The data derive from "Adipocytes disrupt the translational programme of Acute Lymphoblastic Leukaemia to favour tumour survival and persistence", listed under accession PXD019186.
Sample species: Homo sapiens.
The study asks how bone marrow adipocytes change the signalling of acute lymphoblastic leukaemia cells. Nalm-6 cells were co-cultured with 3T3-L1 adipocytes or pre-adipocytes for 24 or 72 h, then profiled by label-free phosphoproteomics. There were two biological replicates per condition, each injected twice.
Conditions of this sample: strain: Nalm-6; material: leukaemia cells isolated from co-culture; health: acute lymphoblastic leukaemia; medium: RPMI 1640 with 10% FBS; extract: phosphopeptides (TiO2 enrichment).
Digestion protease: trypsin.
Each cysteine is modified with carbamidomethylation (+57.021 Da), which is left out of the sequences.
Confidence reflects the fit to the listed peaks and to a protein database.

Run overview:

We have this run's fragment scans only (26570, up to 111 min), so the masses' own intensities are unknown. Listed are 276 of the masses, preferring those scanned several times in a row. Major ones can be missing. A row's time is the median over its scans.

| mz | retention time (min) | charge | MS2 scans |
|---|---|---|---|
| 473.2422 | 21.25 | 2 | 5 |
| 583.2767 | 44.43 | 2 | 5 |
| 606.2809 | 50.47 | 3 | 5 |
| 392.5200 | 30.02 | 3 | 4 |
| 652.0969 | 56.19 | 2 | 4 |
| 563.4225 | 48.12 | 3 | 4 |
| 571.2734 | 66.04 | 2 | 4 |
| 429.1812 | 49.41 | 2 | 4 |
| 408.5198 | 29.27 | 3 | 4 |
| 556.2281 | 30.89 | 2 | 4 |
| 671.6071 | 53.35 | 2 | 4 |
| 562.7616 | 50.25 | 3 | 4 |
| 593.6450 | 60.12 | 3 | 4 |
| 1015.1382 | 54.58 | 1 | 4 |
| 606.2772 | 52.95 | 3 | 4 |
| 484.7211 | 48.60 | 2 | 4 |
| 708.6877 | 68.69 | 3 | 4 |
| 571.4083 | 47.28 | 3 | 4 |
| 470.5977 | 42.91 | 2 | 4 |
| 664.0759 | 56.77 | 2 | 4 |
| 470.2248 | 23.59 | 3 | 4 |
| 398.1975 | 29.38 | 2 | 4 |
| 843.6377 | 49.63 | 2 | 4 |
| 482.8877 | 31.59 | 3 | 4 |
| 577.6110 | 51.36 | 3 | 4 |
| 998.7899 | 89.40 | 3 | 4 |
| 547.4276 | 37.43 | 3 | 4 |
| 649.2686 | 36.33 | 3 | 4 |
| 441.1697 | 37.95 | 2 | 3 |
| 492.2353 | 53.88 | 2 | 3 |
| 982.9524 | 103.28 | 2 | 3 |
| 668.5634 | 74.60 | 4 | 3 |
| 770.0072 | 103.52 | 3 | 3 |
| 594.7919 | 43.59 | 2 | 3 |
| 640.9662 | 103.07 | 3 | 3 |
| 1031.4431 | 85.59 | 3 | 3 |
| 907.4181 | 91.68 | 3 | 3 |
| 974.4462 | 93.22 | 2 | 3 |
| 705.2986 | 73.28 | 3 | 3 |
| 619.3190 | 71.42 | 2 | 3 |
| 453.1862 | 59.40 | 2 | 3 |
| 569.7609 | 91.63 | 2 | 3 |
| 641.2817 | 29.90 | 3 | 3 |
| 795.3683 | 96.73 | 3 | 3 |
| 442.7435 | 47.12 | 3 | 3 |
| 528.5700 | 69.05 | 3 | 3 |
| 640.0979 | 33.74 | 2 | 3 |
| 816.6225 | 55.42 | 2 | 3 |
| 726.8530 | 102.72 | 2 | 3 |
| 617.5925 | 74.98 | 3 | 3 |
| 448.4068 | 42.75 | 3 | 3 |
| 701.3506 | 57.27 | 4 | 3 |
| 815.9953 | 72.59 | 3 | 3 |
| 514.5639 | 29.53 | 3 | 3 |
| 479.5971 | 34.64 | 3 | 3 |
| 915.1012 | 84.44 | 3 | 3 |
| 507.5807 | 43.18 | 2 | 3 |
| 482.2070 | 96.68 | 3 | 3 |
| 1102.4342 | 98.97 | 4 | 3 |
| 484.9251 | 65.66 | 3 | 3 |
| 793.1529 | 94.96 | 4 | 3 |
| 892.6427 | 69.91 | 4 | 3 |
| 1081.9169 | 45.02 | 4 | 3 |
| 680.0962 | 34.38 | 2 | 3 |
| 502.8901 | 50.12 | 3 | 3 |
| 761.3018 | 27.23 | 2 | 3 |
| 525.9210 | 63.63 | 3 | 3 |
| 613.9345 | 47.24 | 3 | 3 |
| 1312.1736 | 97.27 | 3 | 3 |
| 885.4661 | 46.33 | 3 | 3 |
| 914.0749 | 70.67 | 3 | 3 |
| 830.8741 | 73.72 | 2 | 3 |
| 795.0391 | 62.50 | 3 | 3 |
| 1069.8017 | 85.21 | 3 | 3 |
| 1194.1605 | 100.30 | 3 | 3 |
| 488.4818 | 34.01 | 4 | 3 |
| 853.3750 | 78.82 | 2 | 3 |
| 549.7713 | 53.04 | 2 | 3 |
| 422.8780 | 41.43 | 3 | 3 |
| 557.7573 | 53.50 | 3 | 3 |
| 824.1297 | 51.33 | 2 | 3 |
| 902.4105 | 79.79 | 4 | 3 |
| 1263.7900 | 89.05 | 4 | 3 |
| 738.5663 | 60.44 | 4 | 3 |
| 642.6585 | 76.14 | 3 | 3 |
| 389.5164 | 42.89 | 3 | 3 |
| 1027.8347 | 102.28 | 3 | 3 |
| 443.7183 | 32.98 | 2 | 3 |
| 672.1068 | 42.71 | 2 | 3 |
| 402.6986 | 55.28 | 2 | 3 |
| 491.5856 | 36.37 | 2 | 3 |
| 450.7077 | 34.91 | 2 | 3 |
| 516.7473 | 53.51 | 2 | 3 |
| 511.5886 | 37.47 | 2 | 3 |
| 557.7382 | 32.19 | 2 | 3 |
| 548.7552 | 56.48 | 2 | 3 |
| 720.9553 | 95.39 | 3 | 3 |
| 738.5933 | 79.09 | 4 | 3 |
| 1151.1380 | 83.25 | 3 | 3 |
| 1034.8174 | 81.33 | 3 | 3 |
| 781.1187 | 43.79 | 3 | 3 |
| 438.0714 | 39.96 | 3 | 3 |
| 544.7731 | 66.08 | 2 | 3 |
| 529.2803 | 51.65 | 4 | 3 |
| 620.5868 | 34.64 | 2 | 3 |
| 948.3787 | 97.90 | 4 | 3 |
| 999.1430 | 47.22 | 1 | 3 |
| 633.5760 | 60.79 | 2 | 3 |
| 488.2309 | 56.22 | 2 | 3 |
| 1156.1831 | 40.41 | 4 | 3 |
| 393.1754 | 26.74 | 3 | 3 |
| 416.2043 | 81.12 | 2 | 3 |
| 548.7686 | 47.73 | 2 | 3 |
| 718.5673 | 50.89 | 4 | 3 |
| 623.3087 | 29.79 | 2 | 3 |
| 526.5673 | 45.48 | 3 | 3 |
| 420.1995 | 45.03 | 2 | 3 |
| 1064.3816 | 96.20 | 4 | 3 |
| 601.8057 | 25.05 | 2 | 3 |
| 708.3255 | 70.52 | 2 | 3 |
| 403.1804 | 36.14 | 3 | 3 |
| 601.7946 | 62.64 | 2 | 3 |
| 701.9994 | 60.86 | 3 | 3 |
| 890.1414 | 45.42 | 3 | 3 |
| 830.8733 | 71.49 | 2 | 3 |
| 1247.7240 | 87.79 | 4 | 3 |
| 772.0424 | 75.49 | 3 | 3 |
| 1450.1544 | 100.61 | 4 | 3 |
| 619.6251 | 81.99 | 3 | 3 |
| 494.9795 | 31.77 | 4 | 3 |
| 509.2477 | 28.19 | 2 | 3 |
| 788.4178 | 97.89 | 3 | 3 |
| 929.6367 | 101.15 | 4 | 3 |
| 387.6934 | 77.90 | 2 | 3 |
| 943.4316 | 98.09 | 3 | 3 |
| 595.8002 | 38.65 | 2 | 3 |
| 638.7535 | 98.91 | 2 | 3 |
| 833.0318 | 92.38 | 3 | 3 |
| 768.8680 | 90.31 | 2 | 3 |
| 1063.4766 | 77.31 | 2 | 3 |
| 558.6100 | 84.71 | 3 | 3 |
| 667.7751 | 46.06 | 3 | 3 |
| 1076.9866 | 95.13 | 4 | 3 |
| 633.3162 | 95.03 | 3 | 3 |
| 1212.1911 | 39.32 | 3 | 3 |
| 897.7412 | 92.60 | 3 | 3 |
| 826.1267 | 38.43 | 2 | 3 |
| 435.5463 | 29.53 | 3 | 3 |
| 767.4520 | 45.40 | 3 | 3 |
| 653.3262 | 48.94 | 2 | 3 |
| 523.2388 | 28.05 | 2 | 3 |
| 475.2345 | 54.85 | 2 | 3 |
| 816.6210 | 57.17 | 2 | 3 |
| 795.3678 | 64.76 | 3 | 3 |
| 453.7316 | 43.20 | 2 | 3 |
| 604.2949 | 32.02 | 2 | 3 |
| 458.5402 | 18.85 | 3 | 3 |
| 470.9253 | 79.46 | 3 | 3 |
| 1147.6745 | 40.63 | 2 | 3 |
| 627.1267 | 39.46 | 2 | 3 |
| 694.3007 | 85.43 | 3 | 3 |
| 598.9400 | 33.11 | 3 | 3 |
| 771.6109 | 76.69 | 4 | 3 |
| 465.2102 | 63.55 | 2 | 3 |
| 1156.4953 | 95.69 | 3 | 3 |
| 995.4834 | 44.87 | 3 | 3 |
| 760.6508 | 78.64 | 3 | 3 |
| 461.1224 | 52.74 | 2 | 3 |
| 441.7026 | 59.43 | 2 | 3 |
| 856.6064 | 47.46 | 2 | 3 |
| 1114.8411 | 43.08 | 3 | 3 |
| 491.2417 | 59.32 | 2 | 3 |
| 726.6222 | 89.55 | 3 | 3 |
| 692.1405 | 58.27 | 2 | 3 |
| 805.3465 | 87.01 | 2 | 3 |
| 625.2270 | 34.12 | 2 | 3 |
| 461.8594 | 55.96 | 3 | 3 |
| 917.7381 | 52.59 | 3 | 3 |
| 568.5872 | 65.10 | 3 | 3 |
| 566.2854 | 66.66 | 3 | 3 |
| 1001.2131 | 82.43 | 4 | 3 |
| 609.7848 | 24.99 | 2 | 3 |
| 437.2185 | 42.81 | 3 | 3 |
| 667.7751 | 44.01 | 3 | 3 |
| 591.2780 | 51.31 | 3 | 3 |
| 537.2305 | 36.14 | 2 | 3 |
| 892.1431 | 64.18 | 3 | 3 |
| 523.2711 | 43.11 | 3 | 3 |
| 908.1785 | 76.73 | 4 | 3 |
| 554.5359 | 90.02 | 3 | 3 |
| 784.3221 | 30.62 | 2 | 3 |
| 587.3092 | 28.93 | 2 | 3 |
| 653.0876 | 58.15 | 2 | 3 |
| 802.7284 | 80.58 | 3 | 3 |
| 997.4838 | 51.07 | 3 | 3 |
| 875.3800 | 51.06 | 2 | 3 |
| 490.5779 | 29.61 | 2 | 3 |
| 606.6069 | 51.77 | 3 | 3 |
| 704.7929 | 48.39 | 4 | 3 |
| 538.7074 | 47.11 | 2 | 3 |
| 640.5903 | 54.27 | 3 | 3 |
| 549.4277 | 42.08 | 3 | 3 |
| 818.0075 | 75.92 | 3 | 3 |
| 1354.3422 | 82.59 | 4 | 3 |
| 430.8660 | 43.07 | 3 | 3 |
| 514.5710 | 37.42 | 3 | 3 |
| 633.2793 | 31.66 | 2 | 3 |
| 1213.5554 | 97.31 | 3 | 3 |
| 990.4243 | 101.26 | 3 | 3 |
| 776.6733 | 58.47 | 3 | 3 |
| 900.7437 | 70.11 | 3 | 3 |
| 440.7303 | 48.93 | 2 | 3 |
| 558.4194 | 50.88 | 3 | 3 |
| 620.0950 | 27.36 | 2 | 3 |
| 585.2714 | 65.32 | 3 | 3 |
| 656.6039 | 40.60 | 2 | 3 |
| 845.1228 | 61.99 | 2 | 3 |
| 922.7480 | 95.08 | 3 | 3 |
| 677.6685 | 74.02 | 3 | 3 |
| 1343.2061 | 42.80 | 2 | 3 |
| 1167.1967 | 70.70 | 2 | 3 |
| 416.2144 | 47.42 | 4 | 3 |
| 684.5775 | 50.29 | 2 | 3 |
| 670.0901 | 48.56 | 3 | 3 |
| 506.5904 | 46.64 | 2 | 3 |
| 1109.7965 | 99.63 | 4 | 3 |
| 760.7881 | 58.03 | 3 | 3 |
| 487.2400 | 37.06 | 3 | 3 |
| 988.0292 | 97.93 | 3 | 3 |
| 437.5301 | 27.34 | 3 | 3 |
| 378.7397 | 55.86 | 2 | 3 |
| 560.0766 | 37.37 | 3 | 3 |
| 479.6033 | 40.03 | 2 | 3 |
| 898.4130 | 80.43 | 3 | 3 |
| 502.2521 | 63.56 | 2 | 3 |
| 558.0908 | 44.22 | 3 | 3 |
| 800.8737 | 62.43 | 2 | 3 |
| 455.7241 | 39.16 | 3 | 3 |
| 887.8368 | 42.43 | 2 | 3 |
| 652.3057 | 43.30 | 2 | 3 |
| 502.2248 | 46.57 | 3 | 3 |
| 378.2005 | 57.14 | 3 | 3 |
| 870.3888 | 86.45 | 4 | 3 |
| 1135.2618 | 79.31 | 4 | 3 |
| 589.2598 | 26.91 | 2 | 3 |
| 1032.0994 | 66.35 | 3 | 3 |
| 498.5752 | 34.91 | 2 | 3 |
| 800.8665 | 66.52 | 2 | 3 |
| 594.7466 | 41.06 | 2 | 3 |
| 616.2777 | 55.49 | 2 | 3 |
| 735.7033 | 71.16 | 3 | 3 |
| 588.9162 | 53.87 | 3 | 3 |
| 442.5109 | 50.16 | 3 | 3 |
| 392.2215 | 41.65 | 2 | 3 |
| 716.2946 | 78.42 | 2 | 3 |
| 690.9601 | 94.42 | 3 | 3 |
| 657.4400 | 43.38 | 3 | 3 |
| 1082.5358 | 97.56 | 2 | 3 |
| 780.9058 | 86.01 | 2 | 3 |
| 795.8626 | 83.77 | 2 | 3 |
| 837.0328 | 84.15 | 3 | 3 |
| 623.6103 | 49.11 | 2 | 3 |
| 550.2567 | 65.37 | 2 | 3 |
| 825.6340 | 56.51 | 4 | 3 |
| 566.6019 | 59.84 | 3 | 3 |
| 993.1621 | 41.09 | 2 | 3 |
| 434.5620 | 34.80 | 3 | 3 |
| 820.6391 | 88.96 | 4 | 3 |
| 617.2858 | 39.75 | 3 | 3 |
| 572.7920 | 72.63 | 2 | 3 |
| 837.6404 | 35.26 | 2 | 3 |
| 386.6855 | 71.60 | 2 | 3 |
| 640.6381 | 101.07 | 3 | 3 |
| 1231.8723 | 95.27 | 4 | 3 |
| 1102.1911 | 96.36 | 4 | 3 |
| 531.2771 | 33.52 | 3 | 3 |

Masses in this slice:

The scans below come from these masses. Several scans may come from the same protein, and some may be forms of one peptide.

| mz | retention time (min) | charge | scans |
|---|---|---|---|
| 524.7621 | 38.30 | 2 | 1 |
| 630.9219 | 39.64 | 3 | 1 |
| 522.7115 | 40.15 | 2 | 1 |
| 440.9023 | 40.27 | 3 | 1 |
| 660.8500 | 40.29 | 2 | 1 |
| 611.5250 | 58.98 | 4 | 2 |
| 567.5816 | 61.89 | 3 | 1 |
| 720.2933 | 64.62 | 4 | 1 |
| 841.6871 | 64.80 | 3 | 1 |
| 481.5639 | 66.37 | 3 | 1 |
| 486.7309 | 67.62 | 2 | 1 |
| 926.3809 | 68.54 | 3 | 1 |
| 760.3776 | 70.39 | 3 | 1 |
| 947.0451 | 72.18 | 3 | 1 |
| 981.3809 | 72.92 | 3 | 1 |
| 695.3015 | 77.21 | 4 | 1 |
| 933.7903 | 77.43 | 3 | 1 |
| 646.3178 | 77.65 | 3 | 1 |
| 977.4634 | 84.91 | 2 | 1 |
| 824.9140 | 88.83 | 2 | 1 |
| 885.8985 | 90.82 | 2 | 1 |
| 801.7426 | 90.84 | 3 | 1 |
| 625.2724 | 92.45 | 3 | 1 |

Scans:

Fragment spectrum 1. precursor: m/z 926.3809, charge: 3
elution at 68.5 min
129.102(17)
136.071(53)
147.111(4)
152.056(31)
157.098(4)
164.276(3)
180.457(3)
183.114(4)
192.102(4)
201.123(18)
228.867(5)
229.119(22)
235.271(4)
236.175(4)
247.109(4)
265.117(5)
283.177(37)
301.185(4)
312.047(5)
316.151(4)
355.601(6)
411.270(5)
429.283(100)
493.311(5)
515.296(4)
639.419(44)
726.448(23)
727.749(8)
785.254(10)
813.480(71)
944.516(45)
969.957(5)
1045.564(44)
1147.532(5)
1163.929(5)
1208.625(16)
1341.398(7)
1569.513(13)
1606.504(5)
Best match: LDSS(ph)EMDHSENEDYTMSSPLPGKK, 0.45; or LDSSEMDHS(ph)ENEDYTMSSPLPGKK, 0.40
The peaks do not settle the modification site.
Source protein: Sister chromatid cohesion protein PDS5 homolog B (PDS5B, Q9NTI5)
Annotation, taking the likeliest candidate: 129.10 is y1-H2O, 147.11 is y1, 201.12 is a2, 229.12 is b2, 247.11 is internal YT-H2O, 265.12 is internal YT, 283.18 is internal PGK, 316.15 is b3, 411.27 is y4-H2O, 429.28 is y4, 493.31 is internal PLPGK, 639.42 is y6, 726.45 is y7, 727.75 is b12(2+), 785.25 is b13(2+), 813.48 is y8, 944.52 is y9, 1045.56 is y10, 1208.63 is y11, 1569.51 is b13

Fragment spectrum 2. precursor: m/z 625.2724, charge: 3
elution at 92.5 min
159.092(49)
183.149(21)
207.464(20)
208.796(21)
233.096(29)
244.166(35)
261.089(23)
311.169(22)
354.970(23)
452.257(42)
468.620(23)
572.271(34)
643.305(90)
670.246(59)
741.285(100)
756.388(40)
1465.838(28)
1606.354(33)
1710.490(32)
Best match: EMLWGSSTQLASDGS(ph)PK, 0.80; or EMLWGSSTQLAS(ph)DGSPK, 0.05
The peaks do not settle the modification site.
Source protein: Dedicator of cytokinesis protein 11 (DOCK11, Q5JSL3)
Annotation, taking the likeliest candidate: 159.09 is W immonium, 233.10 is a2, 244.17 is y2, 261.09 is b2, 572.27 is y6-H3PO4, 643.31 is y7-H3PO4, 670.25 is y6, 741.29 is y7, 756.39 is y8-H3PO4

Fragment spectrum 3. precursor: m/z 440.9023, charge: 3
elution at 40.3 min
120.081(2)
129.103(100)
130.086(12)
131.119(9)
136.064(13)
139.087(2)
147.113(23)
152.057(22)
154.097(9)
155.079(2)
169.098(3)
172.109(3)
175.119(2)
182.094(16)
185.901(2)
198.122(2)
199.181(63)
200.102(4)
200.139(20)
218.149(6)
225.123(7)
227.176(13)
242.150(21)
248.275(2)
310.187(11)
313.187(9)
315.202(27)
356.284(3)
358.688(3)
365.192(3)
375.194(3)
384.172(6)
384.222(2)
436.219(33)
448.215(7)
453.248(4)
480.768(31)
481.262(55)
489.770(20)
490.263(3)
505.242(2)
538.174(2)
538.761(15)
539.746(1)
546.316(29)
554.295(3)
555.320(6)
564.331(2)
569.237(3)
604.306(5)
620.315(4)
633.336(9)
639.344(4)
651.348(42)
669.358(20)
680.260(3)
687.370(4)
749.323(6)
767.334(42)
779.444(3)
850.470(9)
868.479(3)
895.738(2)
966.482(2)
Best match: ILQAKPTSS(ph)PAK, 0.70; or ILQAKPTS(ph)SPAK, 0.30
The peaks do not settle the modification site.
Source protein: Treacle protein (TCOF1, Q13428)
Annotation, taking the likeliest candidate: 129.10 is y1-H2O, 130.09 is y1-NH3, 147.11 is y1, 199.18 is a2, 200.14 is y2-H2O, 218.15 is y2, 227.18 is b2, 313.19 is internal LQA, 315.20 is y3, 384.17 is y7(2+), 384.22 is y4-H3PO4, 448.22 is y8(2+), 538.76 is y10-H2O(2+), 555.32 is y11-H3PO4(2+), 569.24 is y5, 604.31 is y11(2+), 669.36 is y7-H3PO4, 749.32 is y7-H2O, 767.33 is y7, 868.48 is y9-H3PO4, 966.48 is y9

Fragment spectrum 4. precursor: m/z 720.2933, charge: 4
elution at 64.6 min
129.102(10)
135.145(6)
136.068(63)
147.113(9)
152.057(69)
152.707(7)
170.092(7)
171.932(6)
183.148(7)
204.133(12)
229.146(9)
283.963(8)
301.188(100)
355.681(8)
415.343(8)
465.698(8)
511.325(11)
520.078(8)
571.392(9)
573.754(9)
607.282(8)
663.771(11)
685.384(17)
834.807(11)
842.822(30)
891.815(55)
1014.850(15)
Best match: GRLDSS(ph)EMDHSENEDYTM(ox)SSPLPGK, 0.35; or GRLDS(ph)SEMDHSENEDYTM(ox)SSPLPGK, 0.30; or GRLDSSEMDHS(ph)ENEDYTM(ox)SSPLPGK, 0.25
The peaks do not settle the modification site.
Source protein: Sister chromatid cohesion protein PDS5 homolog B (PDS5B, Q9NTI5)
Annotation, taking the likeliest candidate: 129.10 is y1-H2O, 147.11 is y1, 204.13 is y2, 301.19 is y3, 511.33 is y5, 663.77 is b12-H3PO4(2+), 685.38 is y7, 842.82 is b15-H3PO4(2+), 891.82 is b15(2+), 1014.85 is b17-H2O(2+)

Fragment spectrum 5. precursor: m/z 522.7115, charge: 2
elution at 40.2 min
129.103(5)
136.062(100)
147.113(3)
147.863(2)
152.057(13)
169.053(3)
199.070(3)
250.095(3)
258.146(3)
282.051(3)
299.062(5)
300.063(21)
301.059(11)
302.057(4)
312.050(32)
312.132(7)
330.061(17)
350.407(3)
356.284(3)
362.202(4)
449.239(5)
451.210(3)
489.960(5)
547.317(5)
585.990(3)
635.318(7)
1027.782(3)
Best match: S(ph)QNWSSQK, 0.90
Source protein: PHD finger protein 14 (PHF14, O94880)
Annotation: 129.10 is y1-H2O, 147.11 is y1, 258.15 is y2-NH3, 312.13 is b3-H3PO4, 362.20 is y3, 449.24 is y4, 635.32 is y5

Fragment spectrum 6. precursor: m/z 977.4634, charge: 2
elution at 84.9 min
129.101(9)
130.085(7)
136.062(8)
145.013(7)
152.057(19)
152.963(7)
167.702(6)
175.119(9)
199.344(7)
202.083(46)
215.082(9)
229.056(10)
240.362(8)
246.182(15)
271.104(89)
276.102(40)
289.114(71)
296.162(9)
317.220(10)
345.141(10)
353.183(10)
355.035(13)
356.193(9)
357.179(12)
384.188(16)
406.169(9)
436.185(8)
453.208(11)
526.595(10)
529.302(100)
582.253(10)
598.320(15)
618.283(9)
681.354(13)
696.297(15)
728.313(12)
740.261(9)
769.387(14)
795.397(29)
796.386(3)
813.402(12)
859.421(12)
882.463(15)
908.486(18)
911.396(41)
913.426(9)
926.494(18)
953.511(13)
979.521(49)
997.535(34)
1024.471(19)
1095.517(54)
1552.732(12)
Best match: SNSLSEQLAINTS(ph)PDAVK, 0.99
Source protein: FK506-binding protein 15 (FKBP15, Q5T1M5)
Annotation: 130.09 is y1-NH3, 202.08 is b2, 246.18 is y2, 271.10 is b3-H2O, 289.11 is b3, 317.22 is y3, 345.14 is internal SEQ, 384.19 is b4-H2O, 529.30 is y5, 598.32 is y6-H3PO4, 618.28 is b6, 696.30 is y6, 728.31 is b7-H2O, 813.40 is y8-H3PO4, 859.42 is b8, 911.40 is y8, 913.43 is b9-NH3, 926.49 is y9-H3PO4, 997.54 is y10-H3PO4, 1024.47 is y9, 1095.52 is y10, 1552.73 is y14

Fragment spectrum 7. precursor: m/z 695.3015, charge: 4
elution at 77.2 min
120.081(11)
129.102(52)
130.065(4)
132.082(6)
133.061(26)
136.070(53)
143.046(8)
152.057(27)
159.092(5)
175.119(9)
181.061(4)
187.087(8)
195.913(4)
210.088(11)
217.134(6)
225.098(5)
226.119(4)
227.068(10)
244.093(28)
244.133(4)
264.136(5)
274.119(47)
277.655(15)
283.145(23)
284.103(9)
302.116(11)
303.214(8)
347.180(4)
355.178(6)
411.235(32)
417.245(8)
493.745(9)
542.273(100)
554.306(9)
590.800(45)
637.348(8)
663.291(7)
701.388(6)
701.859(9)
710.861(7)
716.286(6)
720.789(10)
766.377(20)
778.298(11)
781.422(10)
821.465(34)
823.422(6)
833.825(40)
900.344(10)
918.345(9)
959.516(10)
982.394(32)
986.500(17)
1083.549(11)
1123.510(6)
Best match: DQPPFGDSDDSVEADKSS(ph)PGIHLER, 0.50; or DQPPFGDSDDSVEADKS(ph)SPGIHLER, 0.25; or DQPPFGDSDDS(ph)VEADKSSPGIHLER, 0.05; or DQPPFGDS(ph)DDSVEADKSSPGIHLER, 0.05
The peaks do not settle the modification site.
Source protein: Mediator of DNA damage checkpoint protein 1 (MDC1, Q14676)
Annotation, taking the likeliest candidate: 120.08 is F immonium, 175.12 is y1, 227.07 is b2-NH3, 244.09 is b2, 277.66 is y4(2+), 411.24 is y7(2+), 417.25 is y3, 554.31 is y4, 710.86 is y13-H3PO4(2+), 821.47 is y7

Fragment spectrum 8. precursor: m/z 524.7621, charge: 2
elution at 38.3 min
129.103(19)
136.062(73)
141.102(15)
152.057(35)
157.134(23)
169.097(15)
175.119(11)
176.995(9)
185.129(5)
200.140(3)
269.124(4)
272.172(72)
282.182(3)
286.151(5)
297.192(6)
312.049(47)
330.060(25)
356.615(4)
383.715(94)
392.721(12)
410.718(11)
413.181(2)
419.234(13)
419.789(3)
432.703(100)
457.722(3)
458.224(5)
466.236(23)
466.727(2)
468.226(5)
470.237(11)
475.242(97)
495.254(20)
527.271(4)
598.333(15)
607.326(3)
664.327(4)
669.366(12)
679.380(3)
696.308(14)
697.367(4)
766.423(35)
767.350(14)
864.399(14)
Best match: LAPAKES(ph)PR, 0.99
Source protein: Treacle protein (TCOF1, Q13428)
Annotation: 141.10 is internal AP-CO, 157.13 is a2, 169.10 is internal AP, 175.12 is y1, 185.13 is b2, 200.14 is internal AK, 272.17 is y2, 282.18 is b3, 297.19 is internal PAK, 383.72 is y7-H3PO4(2+), 419.23 is y8-H3PO4(2+), 432.70 is y7(2+), 468.23 is y8(2+), 470.24 is y4-H3PO4, 598.33 is y5-H3PO4, 669.37 is y6-H3PO4, 679.38 is b7-H3PO4, 696.31 is y5, 766.42 is y7-H3PO4, 767.35 is y6, 864.40 is y7

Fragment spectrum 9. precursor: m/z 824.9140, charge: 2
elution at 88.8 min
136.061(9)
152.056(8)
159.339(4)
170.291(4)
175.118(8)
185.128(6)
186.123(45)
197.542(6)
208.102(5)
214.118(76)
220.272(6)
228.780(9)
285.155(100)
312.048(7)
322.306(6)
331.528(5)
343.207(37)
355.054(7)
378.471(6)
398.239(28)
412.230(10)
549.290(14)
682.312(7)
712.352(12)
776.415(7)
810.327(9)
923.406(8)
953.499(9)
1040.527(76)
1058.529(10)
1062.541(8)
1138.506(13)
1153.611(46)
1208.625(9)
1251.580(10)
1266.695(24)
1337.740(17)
Best match: NVALLSQLYHS(ph)PAR, 0.99
Source protein: ELAV-like protein 1 (ELAVL1, Q15717)
Annotation: 175.12 is y1, 185.13 is internal AL, 186.12 is a2, 214.12 is b2, 285.16 is b3, 343.21 is y3, 398.24 is b4, 412.23 is y4-H3PO4, 549.29 is y5-H3PO4, 712.35 is y6-H3PO4, 810.33 is y6, 923.41 is y7, 953.50 is y8-H3PO4, 1040.53 is y9-H3PO4, 1138.51 is y9, 1153.61 is y10-H3PO4, 1208.63 is b11-H3PO4, 1251.58 is y10, 1266.70 is y11-H3PO4, 1337.74 is y12-H3PO4

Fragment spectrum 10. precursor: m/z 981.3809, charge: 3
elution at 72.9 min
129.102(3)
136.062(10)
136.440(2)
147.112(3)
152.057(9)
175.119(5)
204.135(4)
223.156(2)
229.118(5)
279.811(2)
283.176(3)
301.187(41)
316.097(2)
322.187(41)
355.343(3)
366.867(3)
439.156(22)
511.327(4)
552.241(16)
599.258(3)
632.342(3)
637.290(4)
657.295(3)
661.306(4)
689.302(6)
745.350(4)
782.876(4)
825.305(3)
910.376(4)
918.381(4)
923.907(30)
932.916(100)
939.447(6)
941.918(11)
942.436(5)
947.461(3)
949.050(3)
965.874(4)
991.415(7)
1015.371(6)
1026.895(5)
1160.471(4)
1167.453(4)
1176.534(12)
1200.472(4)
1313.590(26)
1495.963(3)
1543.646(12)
Best match: GRLDSSEMDHS(ph)ENEDYTMSS(ph)PLPGK, 0.25; or GRLDSSEMDHSENEDY(ph)TMSS(ph)PLPGK, 0.15; or GRLDSSEMDHSENEDYTMS(ph)S(ph)PLPGK, 0.15; or GRLDSSEMDHSENEDYT(ph)MSS(ph)PLPGK, 0.10
The peaks do not settle the modification site.
Source protein: Sister chromatid cohesion protein PDS5 homolog B (PDS5B, Q9NTI5), if the peptide is right
Annotation, taking the likeliest candidate: 129.10 is y1-H2O, 147.11 is y1, 204.14 is y2, 283.18 is y3-H2O, 301.19 is y3, 511.33 is y5, 599.26 is b11-H3PO4(2+), 661.31 is y6-NH3, 745.35 is b7, 825.31 is b14-H2O(2+), 991.42 is b9, 1015.37 is b17-NH3(2+)

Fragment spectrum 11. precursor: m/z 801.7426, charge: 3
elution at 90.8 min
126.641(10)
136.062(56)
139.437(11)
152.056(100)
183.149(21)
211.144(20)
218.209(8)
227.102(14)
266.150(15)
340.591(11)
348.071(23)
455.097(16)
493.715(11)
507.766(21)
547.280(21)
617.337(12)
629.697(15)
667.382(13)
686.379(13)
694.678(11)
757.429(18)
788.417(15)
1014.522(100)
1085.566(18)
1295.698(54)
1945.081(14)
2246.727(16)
Best match: SSVKT(ph)PESIVPIAPELQPSTSR, 0.25; or S(ph)SVKTPESIVPIAPELQPSTSR, 0.15; or SSVKTPES(ph)IVPIAPELQPSTSR, 0.10; or SS(ph)VKTPESIVPIAPELQPSTSR, 0.10
The peaks do not settle the modification site.
Source protein: Mediator of DNA damage checkpoint protein 1 (MDC1, Q14676), if the peptide is right
Annotation, taking the likeliest candidate: 507.77 is y9(2+), 547.28 is y5, 788.42 is y7, 1014.52 is y9, 1085.57 is y10, 1295.70 is y12

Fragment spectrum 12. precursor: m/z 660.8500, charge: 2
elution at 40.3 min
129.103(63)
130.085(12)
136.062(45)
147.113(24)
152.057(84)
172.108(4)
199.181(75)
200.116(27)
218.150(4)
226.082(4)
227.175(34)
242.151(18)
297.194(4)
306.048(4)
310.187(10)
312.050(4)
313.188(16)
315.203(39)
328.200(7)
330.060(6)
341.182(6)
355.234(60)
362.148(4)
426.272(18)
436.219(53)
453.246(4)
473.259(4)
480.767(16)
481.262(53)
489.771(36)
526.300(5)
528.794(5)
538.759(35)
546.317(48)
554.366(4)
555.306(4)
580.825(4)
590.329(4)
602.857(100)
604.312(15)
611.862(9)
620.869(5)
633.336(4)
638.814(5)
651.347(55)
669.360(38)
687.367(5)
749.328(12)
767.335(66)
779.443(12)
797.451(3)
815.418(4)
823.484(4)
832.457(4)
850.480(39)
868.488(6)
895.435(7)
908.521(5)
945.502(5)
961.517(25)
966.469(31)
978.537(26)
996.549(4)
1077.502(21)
Best match: ILQAKPTSS(ph)PAK, 0.75; or ILQAKPTS(ph)SPAK, 0.20
The peaks do not settle the modification site.
Source protein: Treacle protein (TCOF1, Q13428)
Annotation, taking the likeliest candidate: 129.10 is y1-H2O, 130.09 is y1-NH3, 147.11 is y1, 199.18 is a2, 218.15 is y2, 227.18 is b2, 297.19 is y3-H2O, 313.19 is internal LQA, 315.20 is y3, 328.20 is internal QAK, 355.23 is b3, 426.27 is b4, 538.76 is y10-H2O(2+), 554.37 is b5, 604.31 is y11(2+), 611.86 is prec-H3PO4(2+), 669.36 is y7-H3PO4, 749.33 is y7-H2O, 767.34 is y7, 797.45 is y8-H3PO4, 868.49 is y9-H3PO4, 895.44 is y8, 908.52 is b9-H3PO4, 966.47 is y9, 996.55 is y10-H3PO4, 1077.50 is y10-NH3

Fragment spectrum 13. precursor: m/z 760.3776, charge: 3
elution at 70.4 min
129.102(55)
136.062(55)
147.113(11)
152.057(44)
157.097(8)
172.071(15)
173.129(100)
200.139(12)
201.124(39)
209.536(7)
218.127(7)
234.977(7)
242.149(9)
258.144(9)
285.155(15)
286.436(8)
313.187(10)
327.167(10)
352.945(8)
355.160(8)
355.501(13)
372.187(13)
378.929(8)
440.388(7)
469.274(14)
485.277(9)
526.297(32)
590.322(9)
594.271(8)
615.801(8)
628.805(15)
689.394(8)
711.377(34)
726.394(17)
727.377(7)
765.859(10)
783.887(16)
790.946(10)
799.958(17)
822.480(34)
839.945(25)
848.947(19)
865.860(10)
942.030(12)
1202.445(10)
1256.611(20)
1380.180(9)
Best match: SLGNILQAKPTS(ph)S(ph)PAKGPPQK, 0.45; or SLGNILQAKPT(ph)SS(ph)PAKGPPQK, 0.35; or SLGNILQAKPT(ph)S(ph)SPAKGPPQK, 0.10
The peaks do not settle the modification site.
Source protein: Treacle protein (TCOF1, Q13428)
Annotation, taking the likeliest candidate: 129.10 is y1-H2O, 147.11 is y1, 173.13 is a2, 201.12 is b2, 258.14 is b3, 285.16 is internal LGN, 313.19 is internal LQA, 355.16 is b4-NH3, 372.19 is b4, 469.27 is y4, 485.28 is b5, 526.30 is y5, 628.81 is y12-H3PO4(2+), 822.48 is y8, 848.95 is y16-H3PO4(2+), 1256.61 is y12-H3PO4

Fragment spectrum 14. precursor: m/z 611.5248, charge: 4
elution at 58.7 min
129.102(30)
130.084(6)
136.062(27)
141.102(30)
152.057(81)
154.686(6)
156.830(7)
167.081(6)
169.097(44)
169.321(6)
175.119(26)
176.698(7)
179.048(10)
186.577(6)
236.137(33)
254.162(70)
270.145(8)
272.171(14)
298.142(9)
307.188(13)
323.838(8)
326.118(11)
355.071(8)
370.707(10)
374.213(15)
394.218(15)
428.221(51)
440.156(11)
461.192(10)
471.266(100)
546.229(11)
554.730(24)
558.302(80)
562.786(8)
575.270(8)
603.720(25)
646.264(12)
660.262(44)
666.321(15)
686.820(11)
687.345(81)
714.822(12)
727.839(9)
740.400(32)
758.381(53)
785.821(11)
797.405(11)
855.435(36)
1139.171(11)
Best match: RPAS(ph)PSS(ph)PEHLPATPAESPAQR, 0.75; or RPAS(ph)PS(ph)SPEHLPATPAESPAQR, 0.15; or RPASPS(ph)S(ph)PEHLPATPAESPAQR, 0.10
The peaks do not settle the modification site.
Source protein: Sin3 histone deacetylase corepressor complex component SDS3 (SUDS3, Q9H7L9)
Annotation, taking the likeliest candidate: 141.10 is internal PA-CO, 169.10 is internal PA, 175.12 is y1, 236.14 is y4(2+), 254.16 is b2, 270.15 is internal PAT, 298.14 is internal PAE, 307.19 is b3-H2O, 374.21 is y3, 394.22 is b4-H3PO4, 428.22 is y8(2+), 471.27 is y4, 554.73 is b10-H3PO4(2+), 558.30 is y5, 562.79 is y11(2+), 603.72 is b10(2+), 660.26 is b11(2+), 687.35 is y6, 758.38 is y7, 785.82 is b14-H2O(2+), 855.44 is y8

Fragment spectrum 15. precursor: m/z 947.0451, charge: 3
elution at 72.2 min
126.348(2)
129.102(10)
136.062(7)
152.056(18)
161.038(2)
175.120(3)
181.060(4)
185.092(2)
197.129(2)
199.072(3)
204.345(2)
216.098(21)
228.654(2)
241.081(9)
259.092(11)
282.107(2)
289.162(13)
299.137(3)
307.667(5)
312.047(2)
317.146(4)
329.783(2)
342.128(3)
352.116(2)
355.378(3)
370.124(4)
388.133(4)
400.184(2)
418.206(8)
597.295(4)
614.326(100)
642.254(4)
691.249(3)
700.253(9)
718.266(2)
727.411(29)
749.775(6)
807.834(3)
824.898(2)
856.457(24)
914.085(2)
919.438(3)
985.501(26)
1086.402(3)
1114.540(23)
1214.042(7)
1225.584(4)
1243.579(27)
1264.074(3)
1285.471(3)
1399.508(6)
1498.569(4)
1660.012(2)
Best match: SQTTTERDS(ph)DT(ph)DVEEEELPVENR, 0.30; or SQTTT(ph)ERDSDT(ph)DVEEEELPVENR, 0.25; or SQTT(ph)TERDSDT(ph)DVEEEELPVENR, 0.20; or SQTTT(ph)ERDS(ph)DTDVEEEELPVENR, 0.10
The peaks do not settle the modification site.
Source protein: Mediator of DNA damage checkpoint protein 1 (MDC1, Q14676)
Annotation, taking the likeliest candidate: 175.12 is y1, 197.13 is internal PV, 199.07 is b2-NH3, 216.10 is b2, 241.08 is internal EE-H2O, 259.09 is internal EE, 289.16 is y2, 299.14 is b3-H2O, 307.67 is y5(2+), 317.15 is b3, 370.12 is internal EEE-H2O, 388.13 is internal EEE, 400.18 is b4-H2O, 418.21 is y3, 597.30 is y5-NH3, 614.33 is y5, 700.25 is b12-H3PO4(2+), 727.41 is y6, 856.46 is y7, 985.50 is y8, 1086.40 is b9, 1114.54 is y9, 1225.58 is y10-H2O, 1243.58 is y10, 1399.51 is b12-H3PO4, 1498.57 is b13-H3PO4

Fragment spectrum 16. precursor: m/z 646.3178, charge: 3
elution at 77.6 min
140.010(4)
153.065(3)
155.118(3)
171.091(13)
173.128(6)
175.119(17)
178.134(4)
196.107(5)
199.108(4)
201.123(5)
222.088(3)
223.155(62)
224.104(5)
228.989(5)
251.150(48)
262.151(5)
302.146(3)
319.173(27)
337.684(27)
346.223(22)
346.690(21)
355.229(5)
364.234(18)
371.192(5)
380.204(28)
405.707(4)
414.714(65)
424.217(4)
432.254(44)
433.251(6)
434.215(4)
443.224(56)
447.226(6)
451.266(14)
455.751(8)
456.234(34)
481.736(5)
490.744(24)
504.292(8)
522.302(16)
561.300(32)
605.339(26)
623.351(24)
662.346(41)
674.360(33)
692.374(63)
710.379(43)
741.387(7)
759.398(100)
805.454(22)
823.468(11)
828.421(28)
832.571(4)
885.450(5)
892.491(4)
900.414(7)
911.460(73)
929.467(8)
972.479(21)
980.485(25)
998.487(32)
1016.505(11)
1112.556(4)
Best match: HIISATSLSTS(ph)PTELGSR, 0.98
Source protein: Protein PRRC2B (PRRC2B, Q5JSZ5)
Annotation: 173.13 is internal IS-CO, 175.12 is y1, 199.11 is internal PT, 201.12 is internal IS, 223.16 is a2, 251.15 is b2, 262.15 is y2, 302.15 is y3-NH3, 319.17 is y3, 346.22 is b3-H2O, 346.69 is b7-H2O(2+), 364.23 is b3, 380.20 is y7(2+), 414.71 is y8-H3PO4(2+), 432.25 is y4, 433.25 is b4-H2O, 451.27 is b4, 455.75 is b9(2+), 504.29 is b5-H2O, 522.30 is b5, 561.30 is y5, 605.34 is b6-H2O, 623.35 is b6, 662.35 is y6, 692.37 is b7-H2O, 710.38 is b7, 741.39 is y7-H2O, 759.40 is y7, 805.45 is b8-H2O, 823.47 is b8, 828.42 is y8-H3PO4, 892.49 is b9-H2O, 929.47 is y9-H3PO4, 1016.51 is y10-H3PO4

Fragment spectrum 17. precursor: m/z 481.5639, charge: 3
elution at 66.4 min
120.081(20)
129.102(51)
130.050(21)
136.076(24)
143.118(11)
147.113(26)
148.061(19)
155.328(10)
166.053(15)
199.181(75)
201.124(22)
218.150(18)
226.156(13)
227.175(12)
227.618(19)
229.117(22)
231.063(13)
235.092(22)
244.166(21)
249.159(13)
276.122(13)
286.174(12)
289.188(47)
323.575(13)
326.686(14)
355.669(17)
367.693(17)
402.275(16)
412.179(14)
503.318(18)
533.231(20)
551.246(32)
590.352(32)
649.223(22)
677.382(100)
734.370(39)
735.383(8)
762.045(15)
Best match: LDSS(ph)PSVSSTLAAK, 0.75; or LDS(ph)SPSVSSTLAAK, 0.15; or LDSSPS(ph)VSSTLAAK, 0.05
The peaks do not settle the modification site.
Source protein: Treacle protein (TCOF1, Q13428)
Annotation, taking the likeliest candidate: 129.10 is y1-H2O, 147.11 is y1, 201.12 is a2, 218.15 is y2, 229.12 is b2, 286.17 is internal TLA, 289.19 is y3, 402.28 is y4, 503.32 is y5, 590.35 is y6, 649.22 is b6-H2O, 677.38 is y7

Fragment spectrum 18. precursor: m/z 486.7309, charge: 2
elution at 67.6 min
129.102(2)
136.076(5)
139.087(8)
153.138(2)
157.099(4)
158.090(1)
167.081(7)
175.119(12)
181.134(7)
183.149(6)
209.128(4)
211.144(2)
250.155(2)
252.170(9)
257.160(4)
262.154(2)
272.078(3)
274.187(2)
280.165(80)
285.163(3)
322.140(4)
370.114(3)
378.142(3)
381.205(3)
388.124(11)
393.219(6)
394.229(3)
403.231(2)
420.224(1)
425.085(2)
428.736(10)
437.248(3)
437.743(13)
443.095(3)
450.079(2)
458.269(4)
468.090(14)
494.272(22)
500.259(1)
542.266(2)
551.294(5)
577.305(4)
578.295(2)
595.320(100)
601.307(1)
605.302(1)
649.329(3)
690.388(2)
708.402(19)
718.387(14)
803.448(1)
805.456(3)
Best match: S(ph)PLTGYVR, 0.99
Source protein: High mobility group protein 20A (HMG20A, Q9NP66)
Annotation: 136.08 is Y immonium, 158.09 is y1-NH3, 167.08 is b2-H3PO4, 175.12 is y1, 183.15 is internal PL-CO, 211.14 is internal PL, 257.16 is y2-NH3, 274.19 is y2, 280.17 is b3-H3PO4, 322.14 is internal TGY, 378.14 is b3, 394.23 is y7-H2O(2+), 403.23 is y7(2+), 420.22 is y3-NH3, 437.25 is y3, 437.74 is prec-H3PO4(2+), 494.27 is y4, 577.31 is y5-H2O, 578.30 is y5-NH3, 595.32 is y5, 690.39 is y6-H2O, 708.40 is y6, 805.46 is y7

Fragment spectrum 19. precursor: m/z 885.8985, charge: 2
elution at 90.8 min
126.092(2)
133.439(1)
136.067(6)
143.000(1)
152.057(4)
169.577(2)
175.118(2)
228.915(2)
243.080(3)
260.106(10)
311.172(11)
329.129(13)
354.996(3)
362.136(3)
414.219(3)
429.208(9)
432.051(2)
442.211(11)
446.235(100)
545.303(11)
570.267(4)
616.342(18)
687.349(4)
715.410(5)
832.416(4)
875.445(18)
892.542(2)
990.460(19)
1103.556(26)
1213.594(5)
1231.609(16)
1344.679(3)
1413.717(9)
Best match: MQS(ph)LQLDCVAVPSSR, 0.99
Source protein: Receptor-interacting serine/threonine-protein kinase 1 (RIPK1, Q13546)
Annotation: 175.12 is y1, 243.08 is b2-NH3, 260.11 is b2, 329.13 is b3-H3PO4, 429.21 is y4-NH3, 442.21 is b4-H3PO4, 446.24 is y4, 545.30 is y5, 570.27 is b5-H3PO4, 616.34 is y6, 715.41 is y7, 875.45 is y8, 990.46 is y9, 1103.56 is y10, 1213.59 is y11-H2O, 1231.61 is y11, 1344.68 is y12, 1413.72 is y13-H3PO4

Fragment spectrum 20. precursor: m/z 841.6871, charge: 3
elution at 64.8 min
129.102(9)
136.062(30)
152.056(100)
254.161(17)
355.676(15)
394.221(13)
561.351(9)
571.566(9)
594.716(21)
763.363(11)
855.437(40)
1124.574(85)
Best match: RPAS(ph)PS(ph)S(ph)PEHLPATPAESPAQR, 0.55
Source protein: Sin3 histone deacetylase corepressor complex component SDS3 (SUDS3, Q9H7L9), if the peptide is right
Annotation: 254.16 is b2, 394.22 is b4-H3PO4, 594.72 is b10-H3PO4(2+), 855.44 is y8, 1124.57 is y11

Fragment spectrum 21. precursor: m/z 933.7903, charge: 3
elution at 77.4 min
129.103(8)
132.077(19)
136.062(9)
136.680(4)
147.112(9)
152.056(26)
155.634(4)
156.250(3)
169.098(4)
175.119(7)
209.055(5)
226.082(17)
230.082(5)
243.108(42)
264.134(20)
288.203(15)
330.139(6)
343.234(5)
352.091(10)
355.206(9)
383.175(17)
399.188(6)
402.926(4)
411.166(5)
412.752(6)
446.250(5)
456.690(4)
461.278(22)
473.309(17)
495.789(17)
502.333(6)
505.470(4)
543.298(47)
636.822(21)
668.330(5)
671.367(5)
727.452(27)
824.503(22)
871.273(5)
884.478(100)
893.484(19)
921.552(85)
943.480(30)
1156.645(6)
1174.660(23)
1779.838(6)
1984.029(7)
Best match: NQSPTEAEKPASSSLPSS(ph)PPPQLLTR, 0.80; or NQSPTEAEKPASSSLPS(ph)SPPPQLLTR, 0.05
The peaks do not settle the modification site.
Source protein: Nuclear pore complex protein Nup88 (NUP88, Q99567)
Annotation, taking the likeliest candidate: 169.10 is internal PA, 175.12 is y1, 226.08 is b2-NH3, 243.11 is b2, 330.14 is b3, 352.09 is internal PSS(ph), 399.19 is internal PTEA, 412.75 is y7(2+), 461.28 is y8(2+), 495.79 is y9-H3PO4(2+), 502.33 is y4, 636.82 is y11(2+), 727.45 is y6, 824.50 is y7, 921.55 is y8, 1174.66 is y11-H3PO4

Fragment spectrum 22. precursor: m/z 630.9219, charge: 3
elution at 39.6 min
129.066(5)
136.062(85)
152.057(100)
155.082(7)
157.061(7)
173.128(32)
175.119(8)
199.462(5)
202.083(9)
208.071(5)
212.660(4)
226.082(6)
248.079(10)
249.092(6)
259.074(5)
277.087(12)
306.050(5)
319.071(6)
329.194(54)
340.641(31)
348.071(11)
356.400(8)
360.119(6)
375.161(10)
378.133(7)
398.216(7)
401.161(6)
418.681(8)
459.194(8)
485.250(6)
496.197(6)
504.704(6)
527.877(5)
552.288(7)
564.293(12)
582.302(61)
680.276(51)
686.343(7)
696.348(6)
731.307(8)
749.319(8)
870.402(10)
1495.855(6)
Best match: M(ox)ETVSNASSSSNPSS(ph)PGR, 0.98
Source protein: Sister chromatid cohesion protein PDS5 homolog B (PDS5B, Q9NTI5)
Annotation: 155.08 is internal PG, 175.12 is y1, 202.08 is internal SN, 249.09 is a2, 259.07 is b2-H2O, 277.09 is b2, 329.19 is y3, 340.64 is y6(2+), 360.12 is b3-H2O, 378.13 is b3, 398.22 is y4-H3PO4, 459.19 is b4-H2O, 485.25 is y5-H3PO4, 496.20 is y4, 582.30 is y6-H3PO4, 680.28 is y6, 696.35 is y7-H3PO4, 731.31 is b7-H2O, 749.32 is b7, 870.40 is y9-H3PO4

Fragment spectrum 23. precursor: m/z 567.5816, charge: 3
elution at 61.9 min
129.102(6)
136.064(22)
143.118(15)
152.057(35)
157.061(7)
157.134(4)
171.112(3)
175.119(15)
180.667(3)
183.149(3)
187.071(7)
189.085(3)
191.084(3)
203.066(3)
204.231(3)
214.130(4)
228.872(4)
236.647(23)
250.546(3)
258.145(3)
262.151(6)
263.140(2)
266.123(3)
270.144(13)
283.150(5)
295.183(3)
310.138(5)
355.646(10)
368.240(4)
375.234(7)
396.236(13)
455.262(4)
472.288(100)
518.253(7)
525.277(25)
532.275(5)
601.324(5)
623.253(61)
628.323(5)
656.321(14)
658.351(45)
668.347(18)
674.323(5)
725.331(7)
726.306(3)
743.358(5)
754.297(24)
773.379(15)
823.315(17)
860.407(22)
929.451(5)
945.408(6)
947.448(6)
Best match: RGS(ph)LEMSSDGEPLSR, 0.99
Source protein: Zinc finger protein AEBP2 (AEBP2, Q6ZN18)
Annotation: 175.12 is y1, 187.07 is internal GE, 203.07 is internal SD, 214.13 is b2, 236.65 is y4(2+), 262.15 is y2, 263.14 is b5-H3PO4(2+), 283.15 is b3-H3PO4, 375.23 is y3, 396.24 is b4-H3PO4, 455.26 is y4-NH3, 472.29 is y4, 525.28 is b5-H3PO4, 601.32 is y5, 623.25 is b5, 656.32 is b6-H3PO4, 658.35 is y6, 743.36 is b7-H3PO4, 754.30 is b6, 773.38 is y7, 823.32 is b7-H2O, 860.41 is y8, 945.41 is b9-H3PO4, 947.45 is y9

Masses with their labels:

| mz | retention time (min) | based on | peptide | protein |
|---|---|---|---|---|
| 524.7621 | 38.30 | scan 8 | LAPAKES(ph)PR | TCOF1 |
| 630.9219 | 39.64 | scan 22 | M(ox)ETVSNASSSSNPSS(ph)PGR | PDS5B |
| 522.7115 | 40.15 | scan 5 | S(ph)QNWSSQK | PHF14 |
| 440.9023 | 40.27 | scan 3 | ILQAKPTSS(ph)PAK (site uncertain) | TCOF1 |
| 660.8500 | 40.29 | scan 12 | ILQAKPTSS(ph)PAK (site uncertain) | TCOF1 |
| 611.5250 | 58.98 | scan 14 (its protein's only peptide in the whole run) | RPAS(ph)PSS(ph)PEHLPATPAESPAQR (site uncertain) | SUDS3 (rests on one peptide) |
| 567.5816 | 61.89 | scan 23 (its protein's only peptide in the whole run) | RGS(ph)LEMSSDGEPLSR | AEBP2 (rests on one peptide) |
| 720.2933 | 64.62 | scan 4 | GRLDSS(ph)EMDHSENEDYTM(ox)SSPLPGK (site uncertain) | PDS5B |
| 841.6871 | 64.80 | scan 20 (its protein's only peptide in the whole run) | RPAS(ph)PS(ph)S(ph)PEHLPATPAESPAQR (uncertain) | SUDS3, if the peptide is right (rests on one peptide) |
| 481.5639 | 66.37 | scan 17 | LDSS(ph)PSVSSTLAAK (site uncertain) | TCOF1 |
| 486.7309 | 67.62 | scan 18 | S(ph)PLTGYVR | HMG20A |
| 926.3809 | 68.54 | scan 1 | LDSS(ph)EMDHSENEDYTMSSPLPGKK (site uncertain) | PDS5B |
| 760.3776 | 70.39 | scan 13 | SLGNILQAKPTS(ph)S(ph)PAKGPPQK (site uncertain) | TCOF1 |
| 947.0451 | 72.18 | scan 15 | SQTTTERDS(ph)DT(ph)DVEEEELPVENR (site uncertain) | MDC1 |
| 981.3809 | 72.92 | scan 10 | GRLDSSEMDHS(ph)ENEDYTMSS(ph)PLPGK (only a guess) | PDS5B, if the peptide is right |
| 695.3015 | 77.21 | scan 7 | DQPPFGDSDDSVEADKSS(ph)PGIHLER (site uncertain) | MDC1 |
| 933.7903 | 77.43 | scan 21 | NQSPTEAEKPASSSLPSS(ph)PPPQLLTR (site uncertain) | NUP88 |
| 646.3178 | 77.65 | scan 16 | HIISATSLSTS(ph)PTELGSR | PRRC2B |
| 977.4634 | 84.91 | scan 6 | SNSLSEQLAINTS(ph)PDAVK | FKBP15 |
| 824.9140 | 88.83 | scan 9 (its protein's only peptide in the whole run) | NVALLSQLYHS(ph)PAR | ELAVL1 (rests on one peptide) |
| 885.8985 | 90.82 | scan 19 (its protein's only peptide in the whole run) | MQS(ph)LQLDCVAVPSSR | RIPK1 (rests on one peptide) |
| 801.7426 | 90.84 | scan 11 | SSVKT(ph)PESIVPIAPELQPSTSR (only a guess) | MDC1, if the peptide is right |
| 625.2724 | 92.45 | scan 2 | EMLWGSSTQLASDGS(ph)PK (site uncertain) | DOCK11 |

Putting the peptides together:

- Scans 1, 4 and 22: 3 peptides of Sister chromatid cohesion protein PDS5 homolog B (PDS5B, Q9NTI5). These scans cover residues 1152-1169 and 1172-1197 of its 1447 residues. Scan 10 may belong here too.
- Scans 3, 8, 12, 13 and 17: 4 peptides of Treacle protein (TCOF1, Q13428). These scans cover residues 571-591, 900-908 and 1225-1238 of its 1488 residues.
- Scans 7 and 15: 2 peptides of Mediator of DNA damage checkpoint protein 1 (MDC1, Q14676). These scans cover residues 445-467 and 488-512 of its 2089 residues. Scan 11 may belong here too.